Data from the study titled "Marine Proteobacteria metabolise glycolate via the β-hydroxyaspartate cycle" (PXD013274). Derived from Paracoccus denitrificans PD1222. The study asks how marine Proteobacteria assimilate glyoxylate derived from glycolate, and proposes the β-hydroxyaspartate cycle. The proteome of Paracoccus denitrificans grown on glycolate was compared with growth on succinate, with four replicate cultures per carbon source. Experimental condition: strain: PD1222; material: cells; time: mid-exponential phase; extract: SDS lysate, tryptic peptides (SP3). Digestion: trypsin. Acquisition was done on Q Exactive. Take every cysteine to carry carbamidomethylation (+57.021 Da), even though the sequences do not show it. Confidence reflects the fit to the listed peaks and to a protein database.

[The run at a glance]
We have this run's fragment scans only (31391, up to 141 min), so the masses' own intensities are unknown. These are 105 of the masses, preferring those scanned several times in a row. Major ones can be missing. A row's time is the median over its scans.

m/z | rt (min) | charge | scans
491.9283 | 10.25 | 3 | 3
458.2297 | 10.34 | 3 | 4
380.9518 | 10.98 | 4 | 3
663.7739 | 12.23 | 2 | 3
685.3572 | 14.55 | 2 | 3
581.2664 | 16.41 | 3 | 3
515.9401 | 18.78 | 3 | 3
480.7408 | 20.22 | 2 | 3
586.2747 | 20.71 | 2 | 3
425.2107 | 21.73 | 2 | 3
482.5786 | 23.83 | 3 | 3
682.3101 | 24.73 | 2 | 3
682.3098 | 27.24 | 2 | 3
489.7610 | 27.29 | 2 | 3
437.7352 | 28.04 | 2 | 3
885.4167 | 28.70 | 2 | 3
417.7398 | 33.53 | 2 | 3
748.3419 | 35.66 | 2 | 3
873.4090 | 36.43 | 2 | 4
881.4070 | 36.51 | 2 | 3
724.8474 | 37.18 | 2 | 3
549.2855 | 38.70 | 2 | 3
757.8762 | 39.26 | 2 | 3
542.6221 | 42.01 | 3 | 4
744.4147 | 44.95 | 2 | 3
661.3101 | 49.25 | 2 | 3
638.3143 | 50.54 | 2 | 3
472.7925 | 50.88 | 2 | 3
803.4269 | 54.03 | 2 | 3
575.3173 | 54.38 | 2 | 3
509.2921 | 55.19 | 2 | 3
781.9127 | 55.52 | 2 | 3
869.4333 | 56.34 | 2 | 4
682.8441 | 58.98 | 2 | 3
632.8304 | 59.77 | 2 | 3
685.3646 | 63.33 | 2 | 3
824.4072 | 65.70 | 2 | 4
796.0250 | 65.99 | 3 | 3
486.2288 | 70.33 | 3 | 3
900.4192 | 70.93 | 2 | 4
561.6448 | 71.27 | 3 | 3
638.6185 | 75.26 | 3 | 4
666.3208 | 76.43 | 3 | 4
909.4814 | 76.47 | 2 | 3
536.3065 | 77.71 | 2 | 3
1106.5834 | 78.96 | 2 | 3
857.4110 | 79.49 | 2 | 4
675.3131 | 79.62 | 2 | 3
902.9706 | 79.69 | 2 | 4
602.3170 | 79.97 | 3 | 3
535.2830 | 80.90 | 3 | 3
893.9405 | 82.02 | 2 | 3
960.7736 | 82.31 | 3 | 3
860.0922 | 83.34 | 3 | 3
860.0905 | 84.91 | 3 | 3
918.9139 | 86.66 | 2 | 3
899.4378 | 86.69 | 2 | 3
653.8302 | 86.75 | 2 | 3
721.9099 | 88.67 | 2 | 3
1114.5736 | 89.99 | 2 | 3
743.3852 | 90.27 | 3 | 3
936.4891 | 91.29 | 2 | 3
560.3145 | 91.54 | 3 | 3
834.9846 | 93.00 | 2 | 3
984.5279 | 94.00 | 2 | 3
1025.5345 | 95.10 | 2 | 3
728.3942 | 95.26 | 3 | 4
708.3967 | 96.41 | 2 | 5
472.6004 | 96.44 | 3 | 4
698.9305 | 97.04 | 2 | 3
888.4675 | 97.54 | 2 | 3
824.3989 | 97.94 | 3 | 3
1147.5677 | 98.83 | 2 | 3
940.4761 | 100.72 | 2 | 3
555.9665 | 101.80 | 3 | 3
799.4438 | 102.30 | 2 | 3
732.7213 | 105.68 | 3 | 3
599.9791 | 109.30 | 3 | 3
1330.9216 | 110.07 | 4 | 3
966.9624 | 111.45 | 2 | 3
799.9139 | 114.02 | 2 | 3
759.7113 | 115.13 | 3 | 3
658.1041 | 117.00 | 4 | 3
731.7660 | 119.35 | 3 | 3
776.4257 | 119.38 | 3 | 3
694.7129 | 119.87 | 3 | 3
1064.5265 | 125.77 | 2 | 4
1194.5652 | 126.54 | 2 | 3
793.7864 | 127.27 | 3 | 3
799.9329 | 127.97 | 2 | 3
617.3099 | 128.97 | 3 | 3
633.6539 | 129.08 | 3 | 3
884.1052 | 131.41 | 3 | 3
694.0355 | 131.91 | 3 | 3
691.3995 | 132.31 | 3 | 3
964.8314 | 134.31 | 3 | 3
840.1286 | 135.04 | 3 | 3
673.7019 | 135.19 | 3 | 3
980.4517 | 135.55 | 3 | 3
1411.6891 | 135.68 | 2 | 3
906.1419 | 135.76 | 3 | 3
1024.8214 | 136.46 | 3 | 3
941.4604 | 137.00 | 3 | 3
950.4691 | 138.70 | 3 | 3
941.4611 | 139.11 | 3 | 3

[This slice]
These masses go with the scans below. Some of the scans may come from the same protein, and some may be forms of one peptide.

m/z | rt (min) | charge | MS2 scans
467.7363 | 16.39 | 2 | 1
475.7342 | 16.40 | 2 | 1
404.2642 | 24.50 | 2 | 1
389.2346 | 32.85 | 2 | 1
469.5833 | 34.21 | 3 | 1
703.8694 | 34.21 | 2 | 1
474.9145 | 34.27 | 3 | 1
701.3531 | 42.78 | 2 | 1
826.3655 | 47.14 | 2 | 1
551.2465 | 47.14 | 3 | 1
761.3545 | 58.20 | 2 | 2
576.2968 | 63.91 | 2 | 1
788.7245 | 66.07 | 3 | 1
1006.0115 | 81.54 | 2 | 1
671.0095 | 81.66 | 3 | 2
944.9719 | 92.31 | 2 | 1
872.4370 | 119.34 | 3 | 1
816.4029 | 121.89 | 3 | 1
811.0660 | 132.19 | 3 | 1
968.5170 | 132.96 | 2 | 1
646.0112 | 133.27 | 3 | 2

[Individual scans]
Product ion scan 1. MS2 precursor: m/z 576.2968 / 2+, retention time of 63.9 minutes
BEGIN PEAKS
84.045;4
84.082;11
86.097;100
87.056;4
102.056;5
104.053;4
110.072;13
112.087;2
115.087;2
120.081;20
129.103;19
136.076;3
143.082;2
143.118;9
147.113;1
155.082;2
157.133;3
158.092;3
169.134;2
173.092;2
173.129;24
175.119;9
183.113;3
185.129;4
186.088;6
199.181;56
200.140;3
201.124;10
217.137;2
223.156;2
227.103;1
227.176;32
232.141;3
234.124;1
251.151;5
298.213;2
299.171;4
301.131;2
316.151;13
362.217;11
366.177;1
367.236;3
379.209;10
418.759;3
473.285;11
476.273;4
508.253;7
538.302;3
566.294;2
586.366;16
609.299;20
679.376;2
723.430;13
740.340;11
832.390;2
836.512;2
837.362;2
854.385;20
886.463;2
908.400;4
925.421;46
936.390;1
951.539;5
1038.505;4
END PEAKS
Call: LLANMTEFGR (prob. 0.99)
Fragment assignments:
BEGIN PEAKS
84.045;4 imm. E-H2O
84.082;11 ?
86.097;100 imm. L/I
87.056;4 imm. N
102.056;5 imm. E
104.053;4 imm. M
110.072;13 ?
112.087;2 imm. R-NH3
115.087;2 ?
120.081;20 imm. F
129.103;19 ?
136.076;3 ?
143.082;2 ?
143.118;9 ?
147.113;1 ?
155.082;2 ?
157.133;3 int(LA-CO)
158.092;3 y1-NH3
169.134;2 ?
173.092;2 ?
173.129;24 ?
175.119;9 y1
183.113;3 ?
185.129;4 int(LA)
186.088;6 int(AN)
199.181;56 a2
200.140;3 ?
201.124;10 ?
217.137;2 ?
223.156;2 ?
227.103;1 ?
227.176;32 b2
232.141;3 y2
234.124;1 ?
251.151;5 ?
298.213;2 b3
299.171;4 int(LAN)
301.131;2 ?
316.151;13 ?
362.217;11 ?
366.177;1 ?
367.236;3 ?
379.209;10 y3
418.759;3 ?
473.285;11 ?
476.273;4 ?
508.253;7 y4
538.302;3 ?
566.294;2 ?
586.366;16 ?
609.299;20 y5
679.376;2 ?
723.430;13 ?
740.340;11 y6
832.390;2 ?
836.512;2 ?
837.362;2 y7-NH3
854.385;20 y7
886.463;2 ?
908.400;4 y8-NH3
925.421;46 y8
936.390;1 ?
951.539;5 ?
1038.505;4 y9
END PEAKS

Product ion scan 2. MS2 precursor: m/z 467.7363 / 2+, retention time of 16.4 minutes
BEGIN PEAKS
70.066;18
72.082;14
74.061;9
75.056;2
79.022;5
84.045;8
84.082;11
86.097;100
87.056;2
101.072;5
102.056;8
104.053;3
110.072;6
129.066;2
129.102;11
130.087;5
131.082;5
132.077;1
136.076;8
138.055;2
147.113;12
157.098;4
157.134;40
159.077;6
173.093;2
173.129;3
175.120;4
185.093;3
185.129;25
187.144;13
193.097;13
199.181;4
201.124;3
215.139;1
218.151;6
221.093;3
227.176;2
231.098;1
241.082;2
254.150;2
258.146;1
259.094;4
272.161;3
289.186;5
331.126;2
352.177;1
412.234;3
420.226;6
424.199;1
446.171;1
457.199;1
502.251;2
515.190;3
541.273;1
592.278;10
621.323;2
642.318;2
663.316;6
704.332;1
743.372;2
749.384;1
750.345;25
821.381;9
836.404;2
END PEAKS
Call: LASAGDMAAK (prob. 0.99)
Fragment assignments:
BEGIN PEAKS
70.066;18 ?
72.082;14 ?
74.061;9 ?
75.056;2 ?
79.022;5 ?
84.045;8 ?
84.082;11 imm. K-NH3
86.097;100 imm. L/I
87.056;2 ?
101.072;5 int(AG-CO)
102.056;8 ?
104.053;3 imm. M
110.072;6 ?
129.066;2 int(AG)
129.102;11 y1-H2O
130.087;5 y1-NH3
131.082;5 int(AS-CO)
132.077;1 ?
136.076;8 ?
138.055;2 ?
147.113;12 y1
157.098;4 ?
157.134;40 a2
159.077;6 int(AS)
173.093;2 ?
173.129;3 ?
175.120;4 ?
185.093;3 ?
185.129;25 b2
187.144;13 ?
193.097;13 ?
199.181;4 ?
201.124;3 y2-NH3
215.139;1 ?
218.151;6 y2
221.093;3 ?
227.176;2 ?
231.098;1 ?
241.082;2 ?
254.150;2 b3-H2O
258.146;1 ?
259.094;4 ?
272.161;3 b3
289.186;5 y3
331.126;2 int(SAGD)
352.177;1 ?
412.234;3 ?
420.226;6 y4
424.199;1 ?
446.171;1 ?
457.199;1 ?
502.251;2 ?
515.190;3 ?
541.273;1 ?
592.278;10 y6
621.323;2 ?
642.318;2 ?
663.316;6 y7
704.332;1 ?
743.372;2 ?
749.384;1 ?
750.345;25 y8
821.381;9 y9
836.404;2 ?
END PEAKS

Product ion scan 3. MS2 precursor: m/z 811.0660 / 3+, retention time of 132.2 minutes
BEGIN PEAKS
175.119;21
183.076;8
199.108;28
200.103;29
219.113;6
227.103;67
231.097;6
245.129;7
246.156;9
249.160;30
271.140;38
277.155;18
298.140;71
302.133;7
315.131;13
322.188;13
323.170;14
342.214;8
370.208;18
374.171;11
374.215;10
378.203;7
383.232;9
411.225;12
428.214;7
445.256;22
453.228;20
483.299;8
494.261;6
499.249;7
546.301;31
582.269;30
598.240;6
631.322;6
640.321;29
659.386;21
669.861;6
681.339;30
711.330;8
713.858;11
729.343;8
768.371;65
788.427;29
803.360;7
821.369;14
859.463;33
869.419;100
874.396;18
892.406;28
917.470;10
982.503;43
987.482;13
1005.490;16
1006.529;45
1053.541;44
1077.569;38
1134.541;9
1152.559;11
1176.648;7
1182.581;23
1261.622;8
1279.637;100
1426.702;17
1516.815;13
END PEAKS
Call: LYTEAGADAIFPEALTSVEMFR (prob. 0.99)
Fragment assignments:
BEGIN PEAKS
175.119;21 y1
183.076;8 ?
199.108;28 int(PE-CO)
200.103;29 ?
219.113;6 ?
227.103;67 int(PE)
231.097;6 int(TE)
245.129;7 int(FP)
246.156;9 ?
249.160;30 a2
271.140;38 ?
277.155;18 b2
298.140;71 int(PEA)
302.133;7 int(TEA)
315.131;13 int(AGAD)
322.188;13 y2
323.170;14 ?
342.214;8 ?
370.208;18 ?
374.171;11 int(FPE)
374.215;10 ?
378.203;7 b3
383.232;9 ?
411.225;12 int(PEAL)
428.214;7 ?
445.256;22 ?
453.228;20 y3
483.299;8 ?
494.261;6 ?
499.249;7 ?
546.301;31 ?
582.269;30 y4
598.240;6 ?
631.322;6 y11-H2O²⁺
640.321;29 y11²⁺
659.386;21 ?
669.861;6 ?
681.339;30 y5
711.330;8 ?
713.858;11 y12²⁺
729.343;8 ?
768.371;65 y6
788.427;29 ?
803.360;7 b8-H2O
821.369;14 b8
859.463;33 ?
869.419;100 y7
874.396;18 b9-H2O
892.406;28 b9
917.470;10 ?
982.503;43 y8
987.482;13 b10-H2O
1005.490;16 b10
1006.529;45 ?
1053.541;44 y9
1077.569;38 ?
1134.541;9 b11-H2O
1152.559;11 b11
1176.648;7 ?
1182.581;23 y10
1261.622;8 y11-H2O
1279.637;100 y11
1426.702;17 y12
1516.815;13 ?
END PEAKS
Probable co-eluting peptide: AQAVIDFTAPAATVAFAELTAQAR [z=3] - 200.10: b2, 246.16: y2, 271.14: b3, 370.21: b4, 374.22: y3, 546.30: y5, 659.39: y6, 788.43: y7, 859.46: y8, 917.47: b9, 1006.53: y9, 1077.57: y10, 1516.82: y15

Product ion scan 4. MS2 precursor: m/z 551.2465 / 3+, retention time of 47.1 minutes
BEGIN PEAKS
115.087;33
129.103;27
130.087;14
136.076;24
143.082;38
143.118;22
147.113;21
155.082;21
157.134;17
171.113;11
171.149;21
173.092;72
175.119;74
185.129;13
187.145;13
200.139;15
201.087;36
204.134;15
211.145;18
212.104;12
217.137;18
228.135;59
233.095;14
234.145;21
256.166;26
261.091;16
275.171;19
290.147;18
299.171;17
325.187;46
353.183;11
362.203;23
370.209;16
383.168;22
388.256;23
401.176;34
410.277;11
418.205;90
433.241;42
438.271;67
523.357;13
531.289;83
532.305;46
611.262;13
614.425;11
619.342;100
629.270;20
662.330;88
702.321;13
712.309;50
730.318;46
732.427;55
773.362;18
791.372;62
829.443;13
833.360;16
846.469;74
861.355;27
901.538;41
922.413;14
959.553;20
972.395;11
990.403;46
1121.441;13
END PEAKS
Call: EDRPMTMEMIQDR (prob. 0.99)
Fragment assignments:
BEGIN PEAKS
115.087;33 ?
129.103;27 ?
130.087;14 ?
136.076;24 ?
143.082;38 ?
143.118;22 ?
147.113;21 ?
155.082;21 ?
157.134;17 ?
171.113;11 ?
171.149;21 ?
173.092;72 ?
175.119;74 y1
185.129;13 ?
187.145;13 ?
200.139;15 ?
201.087;36 ?
204.134;15 ?
211.145;18 ?
212.104;12 ?
217.137;18 ?
228.135;59 ?
233.095;14 ?
234.145;21 ?
256.166;26 ?
261.091;16 ?
275.171;19 ?
290.147;18 y2
299.171;17 ?
325.187;46 ?
353.183;11 ?
362.203;23 ?
370.209;16 ?
383.168;22 b3-H2O
388.256;23 ?
401.176;34 b3
410.277;11 ?
418.205;90 y3
433.241;42 ?
438.271;67 ?
523.357;13 ?
531.289;83 y4
532.305;46 ?
611.262;13 b5-H2O
614.425;11 ?
619.342;100 ?
629.270;20 b5
662.330;88 y5
702.321;13 a6
712.309;50 b6-H2O
730.318;46 b6
732.427;55 ?
773.362;18 y6-H2O
791.372;62 y6
829.443;13 ?
833.360;16 a7
846.469;74 ?
861.355;27 b7
901.538;41 ?
922.413;14 y7
959.553;20 ?
972.395;11 b8-H2O
990.403;46 b8
1121.441;13 b9
END PEAKS
Probable co-eluting peptide: AALNLSVAGASK [z=2] - 143.08: b2, 147.11: y1, 234.15: y2, 256.17: b3, 362.20: y4, 370.21: b4, 433.24: y5, 619.34: y7, 732.43: y8, 846.47: y9, 959.55: y10

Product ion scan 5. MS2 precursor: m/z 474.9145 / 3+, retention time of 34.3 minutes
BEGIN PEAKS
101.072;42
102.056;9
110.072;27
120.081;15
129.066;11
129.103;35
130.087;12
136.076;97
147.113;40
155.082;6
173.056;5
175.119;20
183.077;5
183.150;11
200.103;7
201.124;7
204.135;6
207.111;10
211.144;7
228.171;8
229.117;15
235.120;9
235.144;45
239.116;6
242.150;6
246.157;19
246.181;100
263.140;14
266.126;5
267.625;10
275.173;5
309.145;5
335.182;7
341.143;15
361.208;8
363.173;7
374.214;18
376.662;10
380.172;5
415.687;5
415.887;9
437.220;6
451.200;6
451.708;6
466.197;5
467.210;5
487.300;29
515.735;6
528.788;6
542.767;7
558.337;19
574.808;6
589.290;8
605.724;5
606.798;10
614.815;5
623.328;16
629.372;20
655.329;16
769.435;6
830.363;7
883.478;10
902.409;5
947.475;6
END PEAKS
Call: LPGAHNGM(+15.99)AALQAR (prob. 0.99)
Fragment assignments:
BEGIN PEAKS
101.072;42 imm. Q
102.056;9 ?
110.072;27 imm. H
120.081;15 ?
129.066;11 ?
129.103;35 ?
130.087;12 ?
136.076;97 ?
147.113;40 ?
155.082;6 ?
173.056;5 ?
175.119;20 y1
183.077;5 ?
183.150;11 a2
200.103;7 ?
201.124;7 ?
204.135;6 ?
207.111;10 ?
211.144;7 b2
228.171;8 ?
229.117;15 ?
235.120;9 ?
235.144;45 ?
239.116;6 ?
242.150;6 ?
246.157;19 y2
246.181;100 ?
263.140;14 ?
266.126;5 int(GAH)
267.625;10 ?
275.173;5 ?
309.145;5 ?
335.182;7 ?
341.143;15 ?
361.208;8 ?
363.173;7 ?
374.214;18 y3
376.662;10 ?
380.172;5 ?
415.687;5 ?
415.887;9 ?
437.220;6 y13³⁺
451.200;6 ?
451.708;6 ?
466.197;5 ?
467.210;5 ?
487.300;29 y4
515.735;6 ?
528.788;6 ?
542.767;7 y10²⁺
558.337;19 y5
574.808;6 ?
589.290;8 b12²⁺
605.724;5 ?
606.798;10 y12²⁺
614.815;5 ?
623.328;16 y13-CH4SO²⁺
629.372;20 y6
655.329;16 y13²⁺
769.435;6 y8-CH4SO
830.363;7 ?
883.478;10 y9-CH4SO
902.409;5 ?
947.475;6 y9
END PEAKS

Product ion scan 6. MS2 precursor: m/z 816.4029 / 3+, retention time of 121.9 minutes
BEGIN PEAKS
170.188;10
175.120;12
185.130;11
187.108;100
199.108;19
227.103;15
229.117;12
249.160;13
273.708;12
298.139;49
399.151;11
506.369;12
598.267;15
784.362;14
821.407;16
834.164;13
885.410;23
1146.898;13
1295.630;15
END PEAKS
Against scan 3, this peptide measures about 16.01 Da heavier. The peaks in common include scan 3's y1. Moved by the same mass: that scan's y4 to 598.27, y7 to 885.41, y11 to 1295.63.
Call: LYTEAGADAIFPEALTSVEM(+15.99)FR (prob. 0.60)
Fragment assignments:
BEGIN PEAKS
170.188;10 ?
175.120;12 y1
185.130;11 ?
187.108;100 ?
199.108;19 ?
227.103;15 ?
229.117;12 ?
249.160;13 a2
273.708;12 ?
298.139;49 int(PEA)
399.151;11 ?
506.369;12 ?
598.267;15 y4
784.362;14 y6
821.407;16 ?
834.164;13 ?
885.410;23 y7
1146.898;13 ?
1295.630;15 y11
END PEAKS

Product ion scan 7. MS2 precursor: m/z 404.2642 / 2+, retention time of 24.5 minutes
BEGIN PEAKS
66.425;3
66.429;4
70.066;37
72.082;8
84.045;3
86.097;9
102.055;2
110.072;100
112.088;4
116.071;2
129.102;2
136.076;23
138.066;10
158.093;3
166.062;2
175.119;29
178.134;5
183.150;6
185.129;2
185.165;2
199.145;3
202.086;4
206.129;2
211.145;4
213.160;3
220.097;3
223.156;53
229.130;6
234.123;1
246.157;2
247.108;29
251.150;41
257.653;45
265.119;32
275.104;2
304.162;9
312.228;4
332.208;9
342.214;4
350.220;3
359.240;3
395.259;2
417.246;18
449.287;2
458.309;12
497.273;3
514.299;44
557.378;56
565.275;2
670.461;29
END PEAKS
Call: HLVVIAR (prob. 0.99)
Fragment assignments:
BEGIN PEAKS
66.425;3 ?
66.429;4 ?
70.066;37 ?
72.082;8 imm. V
84.045;3 ?
86.097;9 imm. L/I
102.055;2 ?
110.072;100 imm. H
112.088;4 imm. R-NH3
116.071;2 ?
129.102;2 ?
136.076;23 ?
138.066;10 ?
158.093;3 y1-NH3
166.062;2 ?
175.119;29 y1
178.134;5 ?
183.150;6 ?
185.129;2 int(IA)
185.165;2 int(LV-CO)
199.145;3 int(VV)
202.086;4 ?
206.129;2 ?
211.145;4 ?
213.160;3 int(LV)
220.097;3 ?
223.156;53 a2
229.130;6 y2-NH3
234.123;1 ?
246.157;2 y2
247.108;29 ?
251.150;41 b2
257.653;45 ?
265.119;32 ?
275.104;2 ?
304.162;9 ?
312.228;4 int(LVV)
332.208;9 b3-H2O
342.214;4 y3-NH3
350.220;3 b3
359.240;3 y3
395.259;2 precursor-H2O²⁺
417.246;18 ?
449.287;2 b4
458.309;12 y4
497.273;3 ?
514.299;44 ?
557.378;56 y5
565.275;2 ?
670.461;29 y6
END PEAKS

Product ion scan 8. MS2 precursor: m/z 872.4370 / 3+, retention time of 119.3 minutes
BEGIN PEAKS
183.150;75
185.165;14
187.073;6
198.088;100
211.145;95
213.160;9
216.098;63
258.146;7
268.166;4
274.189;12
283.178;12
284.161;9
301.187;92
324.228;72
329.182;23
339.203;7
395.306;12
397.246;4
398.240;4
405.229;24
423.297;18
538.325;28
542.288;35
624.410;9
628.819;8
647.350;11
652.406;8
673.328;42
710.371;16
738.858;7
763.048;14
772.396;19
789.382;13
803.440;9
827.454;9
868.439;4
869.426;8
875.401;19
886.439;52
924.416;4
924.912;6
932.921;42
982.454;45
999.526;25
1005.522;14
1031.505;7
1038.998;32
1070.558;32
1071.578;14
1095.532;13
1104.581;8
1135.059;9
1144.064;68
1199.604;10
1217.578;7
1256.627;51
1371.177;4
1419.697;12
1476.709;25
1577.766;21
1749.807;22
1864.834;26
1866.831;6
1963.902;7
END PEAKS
Call: ASGLPLLVDGDTGYGEALNVMHMVR (prob. 0.99)
Fragment assignments:
BEGIN PEAKS
183.150;75 int(LP-CO)
185.165;14 int(LV-CO)
187.073;6 int(GE)
198.088;100 b3-H2O
211.145;95 int(LP)
213.160;9 int(LV)
216.098;63 b3
258.146;7 int(SGL)
268.166;4 int(GLP)
274.189;12 y2
283.178;12 ?
284.161;9 ?
301.187;92 a4
324.228;72 int(LPL)
329.182;23 b4
339.203;7 ?
395.306;12 ?
397.246;4 ?
398.240;4 int(ALNV)
405.229;24 y3
423.297;18 int(PLLV)
538.325;28 int(PLLVD)
542.288;35 y4
624.410;9 a7
628.819;8 y11²⁺
647.350;11 ?
652.406;8 b7
673.328;42 y5
710.371;16 ?
738.858;7 y13²⁺
763.048;14 ?
772.396;19 y6
789.382;13 y14²⁺
803.440;9 ?
827.454;9 ?
868.439;4 ?
869.426;8 ?
875.401;19 y16²⁺
886.439;52 y7
924.416;4 y17-NH3²⁺
924.912;6 y17-NH3²⁺ M+1
932.921;42 y17²⁺
982.454;45 y18²⁺
999.526;25 y8
1005.522;14 ?
1031.505;7 ?
1038.998;32 y19²⁺
1070.558;32 y9
1071.578;14 ?
1095.532;13 y20²⁺
1104.581;8 ?
1135.059;9 y21-H2O²⁺
1144.064;68 y21²⁺
1199.604;10 y10
1217.578;7 ?
1256.627;51 y11
1371.177;4 ?
1419.697;12 y12
1476.709;25 y13
1577.766;21 y14
1749.807;22 y16
1864.834;26 y17
1866.831;6 ?
1963.902;7 y18
END PEAKS

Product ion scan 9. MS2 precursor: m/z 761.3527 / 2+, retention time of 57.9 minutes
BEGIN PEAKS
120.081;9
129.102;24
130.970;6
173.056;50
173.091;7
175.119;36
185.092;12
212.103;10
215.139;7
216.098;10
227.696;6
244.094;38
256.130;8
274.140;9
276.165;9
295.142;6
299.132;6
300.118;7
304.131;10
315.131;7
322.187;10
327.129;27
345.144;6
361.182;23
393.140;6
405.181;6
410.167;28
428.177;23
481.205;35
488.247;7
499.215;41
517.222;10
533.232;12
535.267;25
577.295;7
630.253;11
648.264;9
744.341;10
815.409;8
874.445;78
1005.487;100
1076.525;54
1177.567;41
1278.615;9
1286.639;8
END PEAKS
Call: DGATTAMLPEMQTR (prob. 0.99)
Fragment assignments:
BEGIN PEAKS
120.081;9 ?
129.102;24 ?
130.970;6 ?
173.056;50 b2
173.091;7 int(AT)
175.119;36 y1
185.092;12 ?
212.103;10 ?
215.139;7 ?
216.098;10 a3
227.696;6 ?
244.094;38 b3
256.130;8 int(ATT-H2O)
274.140;9 int(ATT)
276.165;9 y2
295.142;6 ?
299.132;6 ?
300.118;7 ?
304.131;10 int(TAM)
315.131;7 ?
322.187;10 ?
327.129;27 b4-H2O
345.144;6 b4
361.182;23 ?
393.140;6 ?
405.181;6 int(TTAM)
410.167;28 ?
428.177;23 b5-H2O
481.205;35 ?
488.247;7 ?
499.215;41 b6-H2O
517.222;10 b6
533.232;12 ?
535.267;25 y4
577.295;7 ?
630.253;11 b7-H2O
648.264;9 b7
744.341;10 y6-NH3
815.409;8 ?
874.445;78 y7
1005.487;100 y8
1076.525;54 y9
1177.567;41 y10
1278.615;9 y11
1286.639;8 ?
END PEAKS

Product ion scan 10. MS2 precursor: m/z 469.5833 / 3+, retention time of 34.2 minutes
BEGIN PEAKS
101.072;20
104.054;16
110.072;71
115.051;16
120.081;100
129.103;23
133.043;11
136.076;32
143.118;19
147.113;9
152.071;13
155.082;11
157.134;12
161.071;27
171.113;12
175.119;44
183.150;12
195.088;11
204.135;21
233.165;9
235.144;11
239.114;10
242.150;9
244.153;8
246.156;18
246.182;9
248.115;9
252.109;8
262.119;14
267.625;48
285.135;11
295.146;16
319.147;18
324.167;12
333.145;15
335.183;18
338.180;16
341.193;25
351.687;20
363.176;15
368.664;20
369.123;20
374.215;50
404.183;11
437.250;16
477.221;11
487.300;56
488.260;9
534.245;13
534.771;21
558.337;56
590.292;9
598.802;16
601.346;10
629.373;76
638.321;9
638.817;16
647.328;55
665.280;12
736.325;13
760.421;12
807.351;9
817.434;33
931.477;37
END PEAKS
Compared with scan 5, this peptide measures about 15.99 Da lighter. Recurring here: that scan's y1, y2, y3, y4, y5 and y6. Moved by the same mass, divided by the ion's charge: that scan's y9 to 931.48, y10²⁺ to 534.77, y12²⁺ to 598.80.
Call: LPGAHNGMAALQAR (prob. 0.99)
Fragment assignments:
BEGIN PEAKS
101.072;20 imm. Q
104.054;16 imm. M
110.072;71 imm. H
115.051;16 ?
120.081;100 ?
129.103;23 ?
133.043;11 ?
136.076;32 ?
143.118;19 ?
147.113;9 ?
152.071;13 ?
155.082;11 int(PG)
157.134;12 ?
161.071;27 ?
171.113;12 ?
175.119;44 y1
183.150;12 a2
195.088;11 ?
204.135;21 ?
233.165;9 ?
235.144;11 ?
239.114;10 ?
242.150;9 int(LQ)
244.153;8 y4²⁺
246.156;18 y2
246.182;9 ?
248.115;9 ?
252.109;8 int(HN)
262.119;14 ?
267.625;48 ?
285.135;11 ?
295.146;16 ?
319.147;18 ?
324.167;12 b7²⁺
333.145;15 ?
335.183;18 ?
338.180;16 ?
341.193;25 ?
351.687;20 ?
363.176;15 int(PGAH)
368.664;20 ?
369.123;20 ?
374.215;50 y3
404.183;11 ?
437.250;16 ?
477.221;11 int(PGAHN)
487.300;56 y4
488.260;9 ?
534.245;13 int(PGAHNG)
534.771;21 y10²⁺
558.337;56 y5
590.292;9 y12-NH3²⁺
598.802;16 y12²⁺
601.346;10 ?
629.373;76 y6
638.321;9 ?
638.817;16 y13-NH3²⁺
647.328;55 b7
665.280;12 ?
736.325;13 ?
760.421;12 y7
807.351;9 ?
817.434;33 y8
931.477;37 y9
END PEAKS

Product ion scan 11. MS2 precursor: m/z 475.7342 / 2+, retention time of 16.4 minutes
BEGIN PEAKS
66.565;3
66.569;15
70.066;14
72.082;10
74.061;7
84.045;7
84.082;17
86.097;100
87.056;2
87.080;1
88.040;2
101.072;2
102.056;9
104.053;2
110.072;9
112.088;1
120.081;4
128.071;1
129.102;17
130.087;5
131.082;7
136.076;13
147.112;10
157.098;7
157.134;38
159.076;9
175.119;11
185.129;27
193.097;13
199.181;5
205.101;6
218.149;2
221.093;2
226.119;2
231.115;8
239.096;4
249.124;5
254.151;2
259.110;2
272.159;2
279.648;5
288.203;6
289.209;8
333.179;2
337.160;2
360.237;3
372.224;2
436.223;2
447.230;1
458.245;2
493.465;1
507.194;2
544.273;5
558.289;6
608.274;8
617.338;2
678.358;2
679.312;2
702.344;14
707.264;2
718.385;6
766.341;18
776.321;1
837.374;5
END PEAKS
Relative to scan 2, the neutral mass is about 16.00 Da heavier. Recurring here: scan 2's b2, b3, y1 and y2. Moved by the same mass: that scan's y4 to 436.22, y6 to 608.27, y7 to 679.31, y8 to 766.34, y9 to 837.37.
Call: LASAGDM(+15.99)AAK (prob. 0.99)
Fragment assignments:
BEGIN PEAKS
66.565;3 ?
66.569;15 ?
70.066;14 ?
72.082;10 ?
74.061;7 ?
84.045;7 ?
84.082;17 imm. K-NH3
86.097;100 imm. L/I
87.056;2 ?
87.080;1 ?
88.040;2 imm. D
101.072;2 ?
102.056;9 ?
104.053;2 imm. M
110.072;9 ?
112.088;1 ?
120.081;4 ?
128.071;1 ?
129.102;17 y1-H2O
130.087;5 y1-NH3
131.082;7 int(AS-CO)
136.076;13 ?
147.112;10 y1
157.098;7 ?
157.134;38 a2
159.076;9 int(AS)
175.119;11 ?
185.129;27 b2
193.097;13 ?
199.181;5 ?
205.101;6 ?
218.149;2 y2
221.093;2 ?
226.119;2 ?
231.115;8 ?
239.096;4 ?
249.124;5 ?
254.151;2 b3-H2O
259.110;2 ?
272.159;2 b3
279.648;5 ?
288.203;6 ?
289.209;8 ?
333.179;2 ?
337.160;2 ?
360.237;3 ?
372.224;2 y4-CH4SO
436.223;2 y4
447.230;1 ?
458.245;2 ?
493.465;1 ?
507.194;2 ?
544.273;5 y6-CH4SO
558.289;6 ?
608.274;8 y6
617.338;2 ?
678.358;2 ?
679.312;2 y7
702.344;14 y8-CH4SO
707.264;2 ?
718.385;6 ?
766.341;18 y8
776.321;1 ?
837.374;5 y9
END PEAKS

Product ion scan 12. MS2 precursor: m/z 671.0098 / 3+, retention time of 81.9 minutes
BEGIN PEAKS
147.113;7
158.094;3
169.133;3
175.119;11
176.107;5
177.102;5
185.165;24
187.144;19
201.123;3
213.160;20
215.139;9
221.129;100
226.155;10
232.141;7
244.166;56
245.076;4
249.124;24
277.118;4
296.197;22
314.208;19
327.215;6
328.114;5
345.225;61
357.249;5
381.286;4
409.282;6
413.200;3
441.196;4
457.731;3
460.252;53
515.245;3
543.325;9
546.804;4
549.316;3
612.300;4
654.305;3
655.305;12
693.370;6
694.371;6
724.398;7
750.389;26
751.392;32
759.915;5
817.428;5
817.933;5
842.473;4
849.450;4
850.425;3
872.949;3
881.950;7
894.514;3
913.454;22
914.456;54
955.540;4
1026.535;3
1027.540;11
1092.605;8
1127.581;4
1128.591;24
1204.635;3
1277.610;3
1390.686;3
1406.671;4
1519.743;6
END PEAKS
Call: TFEDAGAGAVHLEDQLLPK (prob. 0.99)
Fragment assignments:
BEGIN PEAKS
147.113;7 y1
158.094;3 ?
169.133;3 ?
175.119;11 ?
176.107;5 ?
177.102;5 ?
185.165;24 ?
187.144;19 ?
201.123;3 ?
213.160;20 ?
215.139;9 ?
221.129;100 a2
226.155;10 y2-H2O
232.141;7 ?
244.166;56 y2
245.076;4 ?
249.124;24 b2
277.118;4 ?
296.197;22 ?
314.208;19 ?
327.215;6 ?
328.114;5 ?
345.225;61 ?
357.249;5 y3
381.286;4 ?
409.282;6 ?
413.200;3 ?
441.196;4 ?
457.731;3 ?
460.252;53 ?
515.245;3 ?
543.325;9 ?
546.804;4 y9²⁺
549.316;3 ?
612.300;4 ?
654.305;3 ?
655.305;12 ?
693.370;6 ?
694.371;6 ?
724.398;7 y14²⁺
750.389;26 ?
751.392;32 ?
759.915;5 y15²⁺
817.428;5 y16²⁺
817.933;5 y16²⁺ M+1
842.473;4 ?
849.450;4 ?
850.425;3 ?
872.949;3 y17-H2O²⁺
881.950;7 y17²⁺
894.514;3 ?
913.454;22 ?
914.456;54 ?
955.540;4 y8
1026.535;3 ?
1027.540;11 ?
1092.605;8 y9
1127.581;4 ?
1128.591;24 ?
1204.635;3 ?
1277.610;3 ?
1390.686;3 ?
1406.671;4 ?
1519.743;6 ?
END PEAKS
Probable co-eluting peptide: LVTIYGGSGFLGR [z=2] - 175.12: y1, 213.16: b2, 232.14: y2, 314.21: b3, 345.23: y3, 549.32: y5, 693.37: y7, 750.39: y8, 913.45: y9, 1026.54: y10, 1127.58: y11

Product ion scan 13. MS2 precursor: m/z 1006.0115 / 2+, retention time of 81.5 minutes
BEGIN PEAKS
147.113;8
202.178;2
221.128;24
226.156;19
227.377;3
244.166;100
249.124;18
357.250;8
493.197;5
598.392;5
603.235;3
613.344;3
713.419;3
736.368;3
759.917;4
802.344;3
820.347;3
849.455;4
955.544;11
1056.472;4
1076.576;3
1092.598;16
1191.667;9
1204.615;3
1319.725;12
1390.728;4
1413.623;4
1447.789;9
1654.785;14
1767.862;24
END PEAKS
Same neutral mass as scan 12, in a different charge state and at about the same time. Recurring here: scan 12's b2, y1, y2, y3, y8, y9 and y15²⁺.
Call: TFEDAGAGAVHLEDQLLPK (prob. 0.99)
Fragment assignments:
BEGIN PEAKS
147.113;8 y1
202.178;2 ?
221.128;24 a2
226.156;19 y2-H2O
227.377;3 ?
244.166;100 y2
249.124;18 b2
357.250;8 y3
493.197;5 b4
598.392;5 y5
603.235;3 b6-H2O
613.344;3 ?
713.419;3 y6
736.368;3 ?
759.917;4 y15²⁺
802.344;3 b9-H2O
820.347;3 b9
849.455;4 ?
955.544;11 y8
1056.472;4 b11
1076.576;3 ?
1092.598;16 y9
1191.667;9 y10
1204.615;3 ?
1319.725;12 y12
1390.728;4 ?
1413.623;4 b14
1447.789;9 y14
1654.785;14 b16
1767.862;24 b17
END PEAKS

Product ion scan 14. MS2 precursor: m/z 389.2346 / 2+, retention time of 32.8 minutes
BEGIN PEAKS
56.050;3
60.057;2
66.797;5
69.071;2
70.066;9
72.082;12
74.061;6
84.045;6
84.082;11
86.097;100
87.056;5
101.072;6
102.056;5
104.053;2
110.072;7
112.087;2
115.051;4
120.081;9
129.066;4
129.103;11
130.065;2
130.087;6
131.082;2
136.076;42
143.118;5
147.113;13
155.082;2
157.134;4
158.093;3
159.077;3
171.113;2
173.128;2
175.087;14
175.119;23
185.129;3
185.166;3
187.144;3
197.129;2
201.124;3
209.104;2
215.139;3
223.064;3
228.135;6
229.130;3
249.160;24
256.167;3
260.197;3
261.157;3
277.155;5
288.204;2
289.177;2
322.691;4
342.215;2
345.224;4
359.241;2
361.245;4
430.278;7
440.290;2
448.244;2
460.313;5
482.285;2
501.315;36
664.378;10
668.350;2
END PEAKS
Call: LYAALAR (prob. 0.98)
Fragment assignments:
BEGIN PEAKS
56.050;3 ?
60.057;2 ?
66.797;5 ?
69.071;2 ?
70.066;9 ?
72.082;12 ?
74.061;6 ?
84.045;6 ?
84.082;11 ?
86.097;100 imm. L/I
87.056;5 ?
101.072;6 ?
102.056;5 ?
104.053;2 ?
110.072;7 ?
112.087;2 imm. R-NH3
115.051;4 ?
120.081;9 ?
129.066;4 ?
129.103;11 ?
130.065;2 ?
130.087;6 ?
131.082;2 ?
136.076;42 imm. Y
143.118;5 ?
147.113;13 ?
155.082;2 ?
157.134;4 int(AL-CO)
158.093;3 y1-NH3
159.077;3 ?
171.113;2 ?
173.128;2 ?
175.087;14 ?
175.119;23 y1
185.129;3 int(AL)
185.166;3 ?
187.144;3 ?
197.129;2 ?
201.124;3 ?
209.104;2 ?
215.139;3 ?
223.064;3 ?
228.135;6 ?
229.130;3 y2-NH3
249.160;24 a2
256.167;3 int(AAL)
260.197;3 ?
261.157;3 ?
277.155;5 b2
288.204;2 ?
289.177;2 ?
322.691;4 ?
342.215;2 y3-NH3
345.224;4 ?
359.241;2 y3
361.245;4 ?
430.278;7 y4
440.290;2 ?
448.244;2 ?
460.313;5 ?
482.285;2 ?
501.315;36 y5
664.378;10 y6
668.350;2 ?
END PEAKS

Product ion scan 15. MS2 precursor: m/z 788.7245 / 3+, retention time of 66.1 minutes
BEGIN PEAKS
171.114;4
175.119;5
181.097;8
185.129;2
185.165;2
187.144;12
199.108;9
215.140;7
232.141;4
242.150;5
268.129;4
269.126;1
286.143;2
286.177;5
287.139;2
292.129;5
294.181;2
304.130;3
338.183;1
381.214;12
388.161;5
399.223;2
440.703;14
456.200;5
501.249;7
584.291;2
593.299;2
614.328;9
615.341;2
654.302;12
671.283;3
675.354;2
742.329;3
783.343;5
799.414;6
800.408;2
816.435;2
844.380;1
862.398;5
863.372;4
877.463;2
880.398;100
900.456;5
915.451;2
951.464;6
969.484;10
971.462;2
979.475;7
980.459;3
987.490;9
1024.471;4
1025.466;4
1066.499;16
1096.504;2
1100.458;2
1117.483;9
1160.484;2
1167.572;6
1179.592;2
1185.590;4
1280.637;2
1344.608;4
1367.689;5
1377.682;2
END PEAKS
Call: YSHLIGQTSPTISVPEGQMYR (prob. 0.99)
Fragment assignments:
BEGIN PEAKS
171.114;4 int(IG)
175.119;5 y1
181.097;8 int(PT-H2O)
185.129;2 ?
185.165;2 ?
187.144;12 int(TI-CO)
199.108;9 int(PT)
215.140;7 int(TI)
232.141;4 ?
242.150;5 ?
268.129;4 ?
269.126;1 ?
286.143;2 ?
286.177;5 ?
287.139;2 ?
292.129;5 ?
294.181;2 ?
304.130;3 ?
338.183;1 y2
381.214;12 ?
388.161;5 b3
399.223;2 int(SPTI)
440.703;14 y7²⁺
456.200;5 ?
501.249;7 b4
584.291;2 b11-H2O²⁺
593.299;2 b11²⁺
614.328;9 b5
615.341;2 ?
654.302;12 y5
671.283;3 ?
675.354;2 ?
742.329;3 ?
783.343;5 y6
799.414;6 b7
800.408;2 ?
816.435;2 ?
844.380;1 ?
862.398;5 ?
863.372;4 y7-NH3
877.463;2 ?
880.398;100 y7
900.456;5 b8
915.451;2 ?
951.464;6 ?
969.484;10 b9-H2O
971.462;2 ?
979.475;7 y8
980.459;3 ?
987.490;9 b9
1024.471;4 ?
1025.466;4 ?
1066.499;16 y9
1096.504;2 ?
1100.458;2 ?
1117.483;9 ?
1160.484;2 ?
1167.572;6 b11-H2O
1179.592;2 y10
1185.590;4 b11
1280.637;2 y11
1344.608;4 ?
1367.689;5 b13-H2O
1377.682;2 y12
END PEAKS

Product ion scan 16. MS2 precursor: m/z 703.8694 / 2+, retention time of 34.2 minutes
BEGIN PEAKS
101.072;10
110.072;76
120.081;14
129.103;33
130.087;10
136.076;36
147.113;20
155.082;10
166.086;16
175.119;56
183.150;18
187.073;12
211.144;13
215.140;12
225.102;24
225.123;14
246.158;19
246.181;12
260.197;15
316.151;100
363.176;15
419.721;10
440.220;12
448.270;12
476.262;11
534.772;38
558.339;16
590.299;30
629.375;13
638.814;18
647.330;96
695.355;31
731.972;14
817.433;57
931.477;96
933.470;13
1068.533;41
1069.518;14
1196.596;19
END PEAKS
The same neutral mass as scan 10, in a different charge state and at about the same time. Recurring here: that scan's b7, y1, y2, y5, y6, y8, y9 and y10²⁺.
Call: LPGAHNGMAALQAR (prob. 0.99)
Fragment assignments:
BEGIN PEAKS
101.072;10 imm. Q
110.072;76 imm. H
120.081;14 ?
129.103;33 ?
130.087;10 ?
136.076;36 ?
147.113;20 ?
155.082;10 int(PG)
166.086;16 ?
175.119;56 y1
183.150;18 a2
187.073;12 ?
211.144;13 b2
215.140;12 ?
225.102;24 ?
225.123;14 ?
246.158;19 y2
246.181;12 ?
260.197;15 ?
316.151;100 ?
363.176;15 int(PGAH)
419.721;10 ?
440.220;12 ?
448.270;12 a5
476.262;11 b5
534.772;38 y10²⁺
558.339;16 y5
590.299;30 b6
629.375;13 y6
638.814;18 y13-NH3²⁺
647.330;96 b7
695.355;31 precursor-NH3²⁺
731.972;14 ?
817.433;57 y8
931.477;96 y9
933.470;13 ?
1068.533;41 y10
1069.518;14 ?
1196.596;19 y12
END PEAKS

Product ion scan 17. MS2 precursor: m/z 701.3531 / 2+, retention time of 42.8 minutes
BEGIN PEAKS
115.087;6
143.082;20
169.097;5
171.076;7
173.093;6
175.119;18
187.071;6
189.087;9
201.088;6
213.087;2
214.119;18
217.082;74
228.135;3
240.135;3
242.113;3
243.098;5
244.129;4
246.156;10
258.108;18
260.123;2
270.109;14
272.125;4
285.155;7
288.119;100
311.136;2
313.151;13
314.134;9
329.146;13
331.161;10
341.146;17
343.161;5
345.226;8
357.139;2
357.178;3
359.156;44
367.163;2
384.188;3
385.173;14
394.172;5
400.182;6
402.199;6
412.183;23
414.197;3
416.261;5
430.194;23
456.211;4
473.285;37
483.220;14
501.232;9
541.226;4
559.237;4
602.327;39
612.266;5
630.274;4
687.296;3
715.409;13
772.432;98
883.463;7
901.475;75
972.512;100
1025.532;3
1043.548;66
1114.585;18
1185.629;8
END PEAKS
Call: TDAAAAEGIEGAVAR (prob. 0.99)
Fragment assignments:
BEGIN PEAKS
115.087;6 int(AA-CO)
143.082;20 int(AA)
169.097;5 ?
171.076;7 ?
173.093;6 int(AE-CO)
175.119;18 y1
187.071;6 int(DA)
189.087;9 a2
201.088;6 int(AE)
213.087;2 ?
214.119;18 int(AAA)
217.082;74 b2
228.135;3 int(GAV)
240.135;3 ?
242.113;3 ?
243.098;5 ?
244.129;4 ?
246.156;10 y2
258.108;18 int(DAA)
260.123;2 a3
270.109;14 b3-H2O
272.125;4 int(AAE)
285.155;7 int(AAAA)
288.119;100 b3
311.136;2 ?
313.151;13 ?
314.134;9 ?
329.146;13 int(DAAA)
331.161;10 a4
341.146;17 b4-H2O
343.161;5 int(AAAE)
345.226;8 y3
357.139;2 ?
357.178;3 int(GIEG)
359.156;44 b4
367.163;2 ?
384.188;3 ?
385.173;14 ?
394.172;5 ?
400.182;6 ?
402.199;6 a5
412.183;23 b5-H2O
414.197;3 ?
416.261;5 y4
430.194;23 b5
456.211;4 ?
473.285;37 y5
483.220;14 b6-H2O
501.232;9 b6
541.226;4 ?
559.237;4 ?
602.327;39 y6
612.266;5 b7-H2O
630.274;4 b7
687.296;3 b8
715.409;13 y7
772.432;98 y8
883.463;7 y9-H2O
901.475;75 y9
972.512;100 y10
1025.532;3 y11-H2O
1043.548;66 y11
1114.585;18 y12
1185.629;8 y13
END PEAKS

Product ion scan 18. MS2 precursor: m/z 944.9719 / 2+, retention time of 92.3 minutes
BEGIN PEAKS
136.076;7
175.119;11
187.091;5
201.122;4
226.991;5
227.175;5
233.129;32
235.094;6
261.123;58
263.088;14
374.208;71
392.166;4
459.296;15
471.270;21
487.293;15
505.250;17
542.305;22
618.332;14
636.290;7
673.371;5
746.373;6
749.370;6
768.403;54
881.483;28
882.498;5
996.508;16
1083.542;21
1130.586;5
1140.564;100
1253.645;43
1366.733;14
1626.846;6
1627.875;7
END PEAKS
Call: MMPYLIGSDLPEAPAGAR (prob. 0.99)
Fragment assignments:
BEGIN PEAKS
136.076;7 imm. Y
175.119;11 y1
187.091;5 ?
201.122;4 ?
226.991;5 ?
227.175;5 int(LI)
233.129;32 int(PY-CO)
235.094;6 a2
261.123;58 int(PY)
263.088;14 b2
374.208;71 int(PYL)
392.166;4 int(MPY)
459.296;15 ?
471.270;21 y5
487.293;15 int(PYLI)
505.250;17 int(MPYL)
542.305;22 y6
618.332;14 ?
636.290;7 b5
673.371;5 ?
746.373;6 ?
749.370;6 b6
768.403;54 y8
881.483;28 y9
882.498;5 ?
996.508;16 y10
1083.542;21 y11
1130.586;5 ?
1140.564;100 y12
1253.645;43 y13
1366.733;14 y14
1626.846;6 y16
1627.875;7 ?
END PEAKS

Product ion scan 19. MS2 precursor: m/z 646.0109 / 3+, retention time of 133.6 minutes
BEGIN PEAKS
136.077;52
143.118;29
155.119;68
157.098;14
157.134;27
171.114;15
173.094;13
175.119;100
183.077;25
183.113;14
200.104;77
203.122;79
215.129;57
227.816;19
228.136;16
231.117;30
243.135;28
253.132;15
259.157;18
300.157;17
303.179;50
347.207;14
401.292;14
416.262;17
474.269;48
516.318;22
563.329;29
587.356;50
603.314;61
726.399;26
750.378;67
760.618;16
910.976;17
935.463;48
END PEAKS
Call: AQLYELIGLNAFEALDR (prob. 0.90)
Fragment assignments:
BEGIN PEAKS
136.077;52 imm. Y
143.118;29 int(IG-CO)
155.119;68 ?
157.098;14 ?
157.134;27 ?
171.114;15 int(IG)
173.094;13 ?
175.119;100 y1
183.077;25 b2-NH3
183.113;14 ?
200.104;77 b2
203.122;79 ?
215.129;57 ?
227.816;19 ?
228.136;16 int(LN)
231.117;30 ?
243.135;28 int(EL)
253.132;15 ?
259.157;18 ?
300.157;17 int(ALD)
303.179;50 ?
347.207;14 ?
401.292;14 ?
416.262;17 ?
474.269;48 y4
516.318;22 ?
563.329;29 ?
587.356;50 ?
603.314;61 y5
726.399;26 ?
750.378;67 y6
760.618;16 ?
910.976;17 ?
935.463;48 y8
END PEAKS

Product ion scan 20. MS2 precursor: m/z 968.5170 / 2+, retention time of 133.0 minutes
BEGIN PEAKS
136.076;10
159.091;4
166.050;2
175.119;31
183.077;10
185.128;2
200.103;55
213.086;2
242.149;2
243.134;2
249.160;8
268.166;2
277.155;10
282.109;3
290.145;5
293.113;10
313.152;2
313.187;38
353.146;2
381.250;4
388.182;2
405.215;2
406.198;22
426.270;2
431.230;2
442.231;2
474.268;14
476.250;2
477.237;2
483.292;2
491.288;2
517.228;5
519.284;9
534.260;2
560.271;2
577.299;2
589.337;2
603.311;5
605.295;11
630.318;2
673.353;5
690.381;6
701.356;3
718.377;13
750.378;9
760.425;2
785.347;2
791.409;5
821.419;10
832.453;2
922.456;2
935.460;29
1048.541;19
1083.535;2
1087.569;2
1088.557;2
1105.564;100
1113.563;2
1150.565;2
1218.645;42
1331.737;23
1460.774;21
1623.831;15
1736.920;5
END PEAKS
The same neutral mass as scan 19, in a different charge state. Recurring here: that scan's b2, y1, y4, y5, y6 and y8.
Call: AQLYELIGLNAFEALDR (prob. 0.99)
Fragment assignments:
BEGIN PEAKS
136.076;10 imm. Y
159.091;4 ?
166.050;2 ?
175.119;31 y1
183.077;10 b2-NH3
185.128;2 int(AL)
200.103;55 b2
213.086;2 ?
242.149;2 int(QL)
243.134;2 int(EL)
249.160;8 int(LY-CO)
268.166;2 ?
277.155;10 int(LY)
282.109;3 ?
290.145;5 y2
293.113;10 int(YE)
313.152;2 ?
313.187;38 b3
353.146;2 ?
381.250;4 ?
388.182;2 ?
405.215;2 int(QLY)
406.198;22 int(LYE)
426.270;2 ?
431.230;2 ?
442.231;2 ?
474.268;14 y4
476.250;2 b4
477.237;2 ?
483.292;2 ?
491.288;2 ?
517.228;5 ?
519.284;9 int(LYEL)
534.260;2 int(QLYE)
560.271;2 ?
577.299;2 a5
589.337;2 ?
603.311;5 y5
605.295;11 b5
630.318;2 ?
673.353;5 ?
690.381;6 a6
701.356;3 b6-NH3
718.377;13 b6
750.378;9 y6
760.425;2 ?
785.347;2 ?
791.409;5 ?
821.419;10 y7
832.453;2 ?
922.456;2 ?
935.460;29 y8
1048.541;19 y9
1083.535;2 ?
1087.569;2 ?
1088.557;2 ?
1105.564;100 y10
1113.563;2 ?
1150.565;2 ?
1218.645;42 y11
1331.737;23 y12
1460.774;21 y13
1623.831;15 y14
1736.920;5 y15
END PEAKS

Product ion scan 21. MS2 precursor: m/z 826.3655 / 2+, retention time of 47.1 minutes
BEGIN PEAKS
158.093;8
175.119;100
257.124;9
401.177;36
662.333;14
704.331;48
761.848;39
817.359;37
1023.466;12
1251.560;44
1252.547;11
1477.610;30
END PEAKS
Same neutral mass as scan 4, in a different charge state and at about the same time. Shared peaks include scan 4's b3, y1 and y5.
Call: EDRPMTMEMIQDR (prob. 0.99)
Fragment assignments:
BEGIN PEAKS
158.093;8 y1-NH3
175.119;100 y1
257.124;9 ?
401.177;36 b3
662.333;14 y5
704.331;48 y11²⁺
761.848;39 y12²⁺
817.359;37 precursor-H2O²⁺
1023.466;12 y8
1251.560;44 y10
1252.547;11 ?
1477.610;30 b12
END PEAKS

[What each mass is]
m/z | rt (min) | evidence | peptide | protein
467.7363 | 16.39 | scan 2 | LASAGDMAAK | Methylisocitrate lyase (A1B1Q6)
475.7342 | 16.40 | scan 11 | LASAGDM(+15.99)AAK | Methylisocitrate lyase (A1B1Q6)
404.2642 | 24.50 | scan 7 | HLVVIAR | Methylisocitrate lyase (A1B1Q6)
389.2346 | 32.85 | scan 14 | LYAALAR | Methylisocitrate lyase (A1B1Q6)
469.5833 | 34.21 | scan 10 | LPGAHNGMAALQAR | Methylisocitrate lyase (A1B1Q6)
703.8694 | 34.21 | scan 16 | LPGAHNGMAALQAR | Methylisocitrate lyase (A1B1Q6)
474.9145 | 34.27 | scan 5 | LPGAHNGM(+15.99)AALQAR | Methylisocitrate lyase (A1B1Q6)
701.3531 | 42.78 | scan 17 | TDAAAAEGIEGAVAR | Methylisocitrate lyase (A1B1Q6)
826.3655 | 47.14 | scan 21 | EDRPMTMEMIQDR | Peptidase inhibitor I78 family protein (A1B1L8)
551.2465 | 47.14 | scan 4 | EDRPMTMEMIQDR | Peptidase inhibitor I78 family protein (A1B1L8)
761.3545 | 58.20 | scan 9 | DGATTAMLPEMQTR | Methylisocitrate lyase (A1B1Q6)
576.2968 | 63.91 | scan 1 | LLANMTEFGR | Methylisocitrate lyase (A1B1Q6)
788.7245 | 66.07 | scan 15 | YSHLIGQTSPTISVPEGQMYR | Peptidase inhibitor I78 family protein (A1B1L8)
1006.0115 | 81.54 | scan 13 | TFEDAGAGAVHLEDQLLPK | Methylisocitrate lyase (A1B1Q6)
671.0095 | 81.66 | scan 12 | TFEDAGAGAVHLEDQLLPK | Methylisocitrate lyase (A1B1Q6)
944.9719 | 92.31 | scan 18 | MMPYLIGSDLPEAPAGAR | Methylisocitrate lyase (A1B1Q6)
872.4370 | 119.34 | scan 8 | ASGLPLLVDGDTGYGEALNVMHMVR | Methylisocitrate lyase (A1B1Q6)
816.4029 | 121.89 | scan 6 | LYTEAGADAIFPEALTSVEM(+15.99)FR (uncertain) | Methylisocitrate lyase (A1B1Q6), if the peptide is right
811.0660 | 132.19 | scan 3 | LYTEAGADAIFPEALTSVEMFR | Methylisocitrate lyase (A1B1Q6)
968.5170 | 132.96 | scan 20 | AQLYELIGLNAFEALDR | Methylisocitrate lyase (A1B1Q6)
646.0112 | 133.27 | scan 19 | AQLYELIGLNAFEALDR | Methylisocitrate lyase (A1B1Q6)

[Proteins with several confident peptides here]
- Scans 1, 2, 3, 5, 7, 8, 9, 10, 11, 12, 13, 14, 16, 17, 18, 19 and 20: 12 peptides of Methylisocitrate lyase (Pden_1346, A1B1Q6). These scans cover residues 1-18, 31-44, 85-128, 138-147, 157-178, 181-202, 213-222 and 256-293 of its 304 residues. Scan 6 may belong here too.
- Scans 4, 15 and 21: 2 peptides of Peptidase inhibitor I78 family protein (Pden_1307, A1B1L8). These scans cover residues 42-62 and 66-78 of its 95 residues.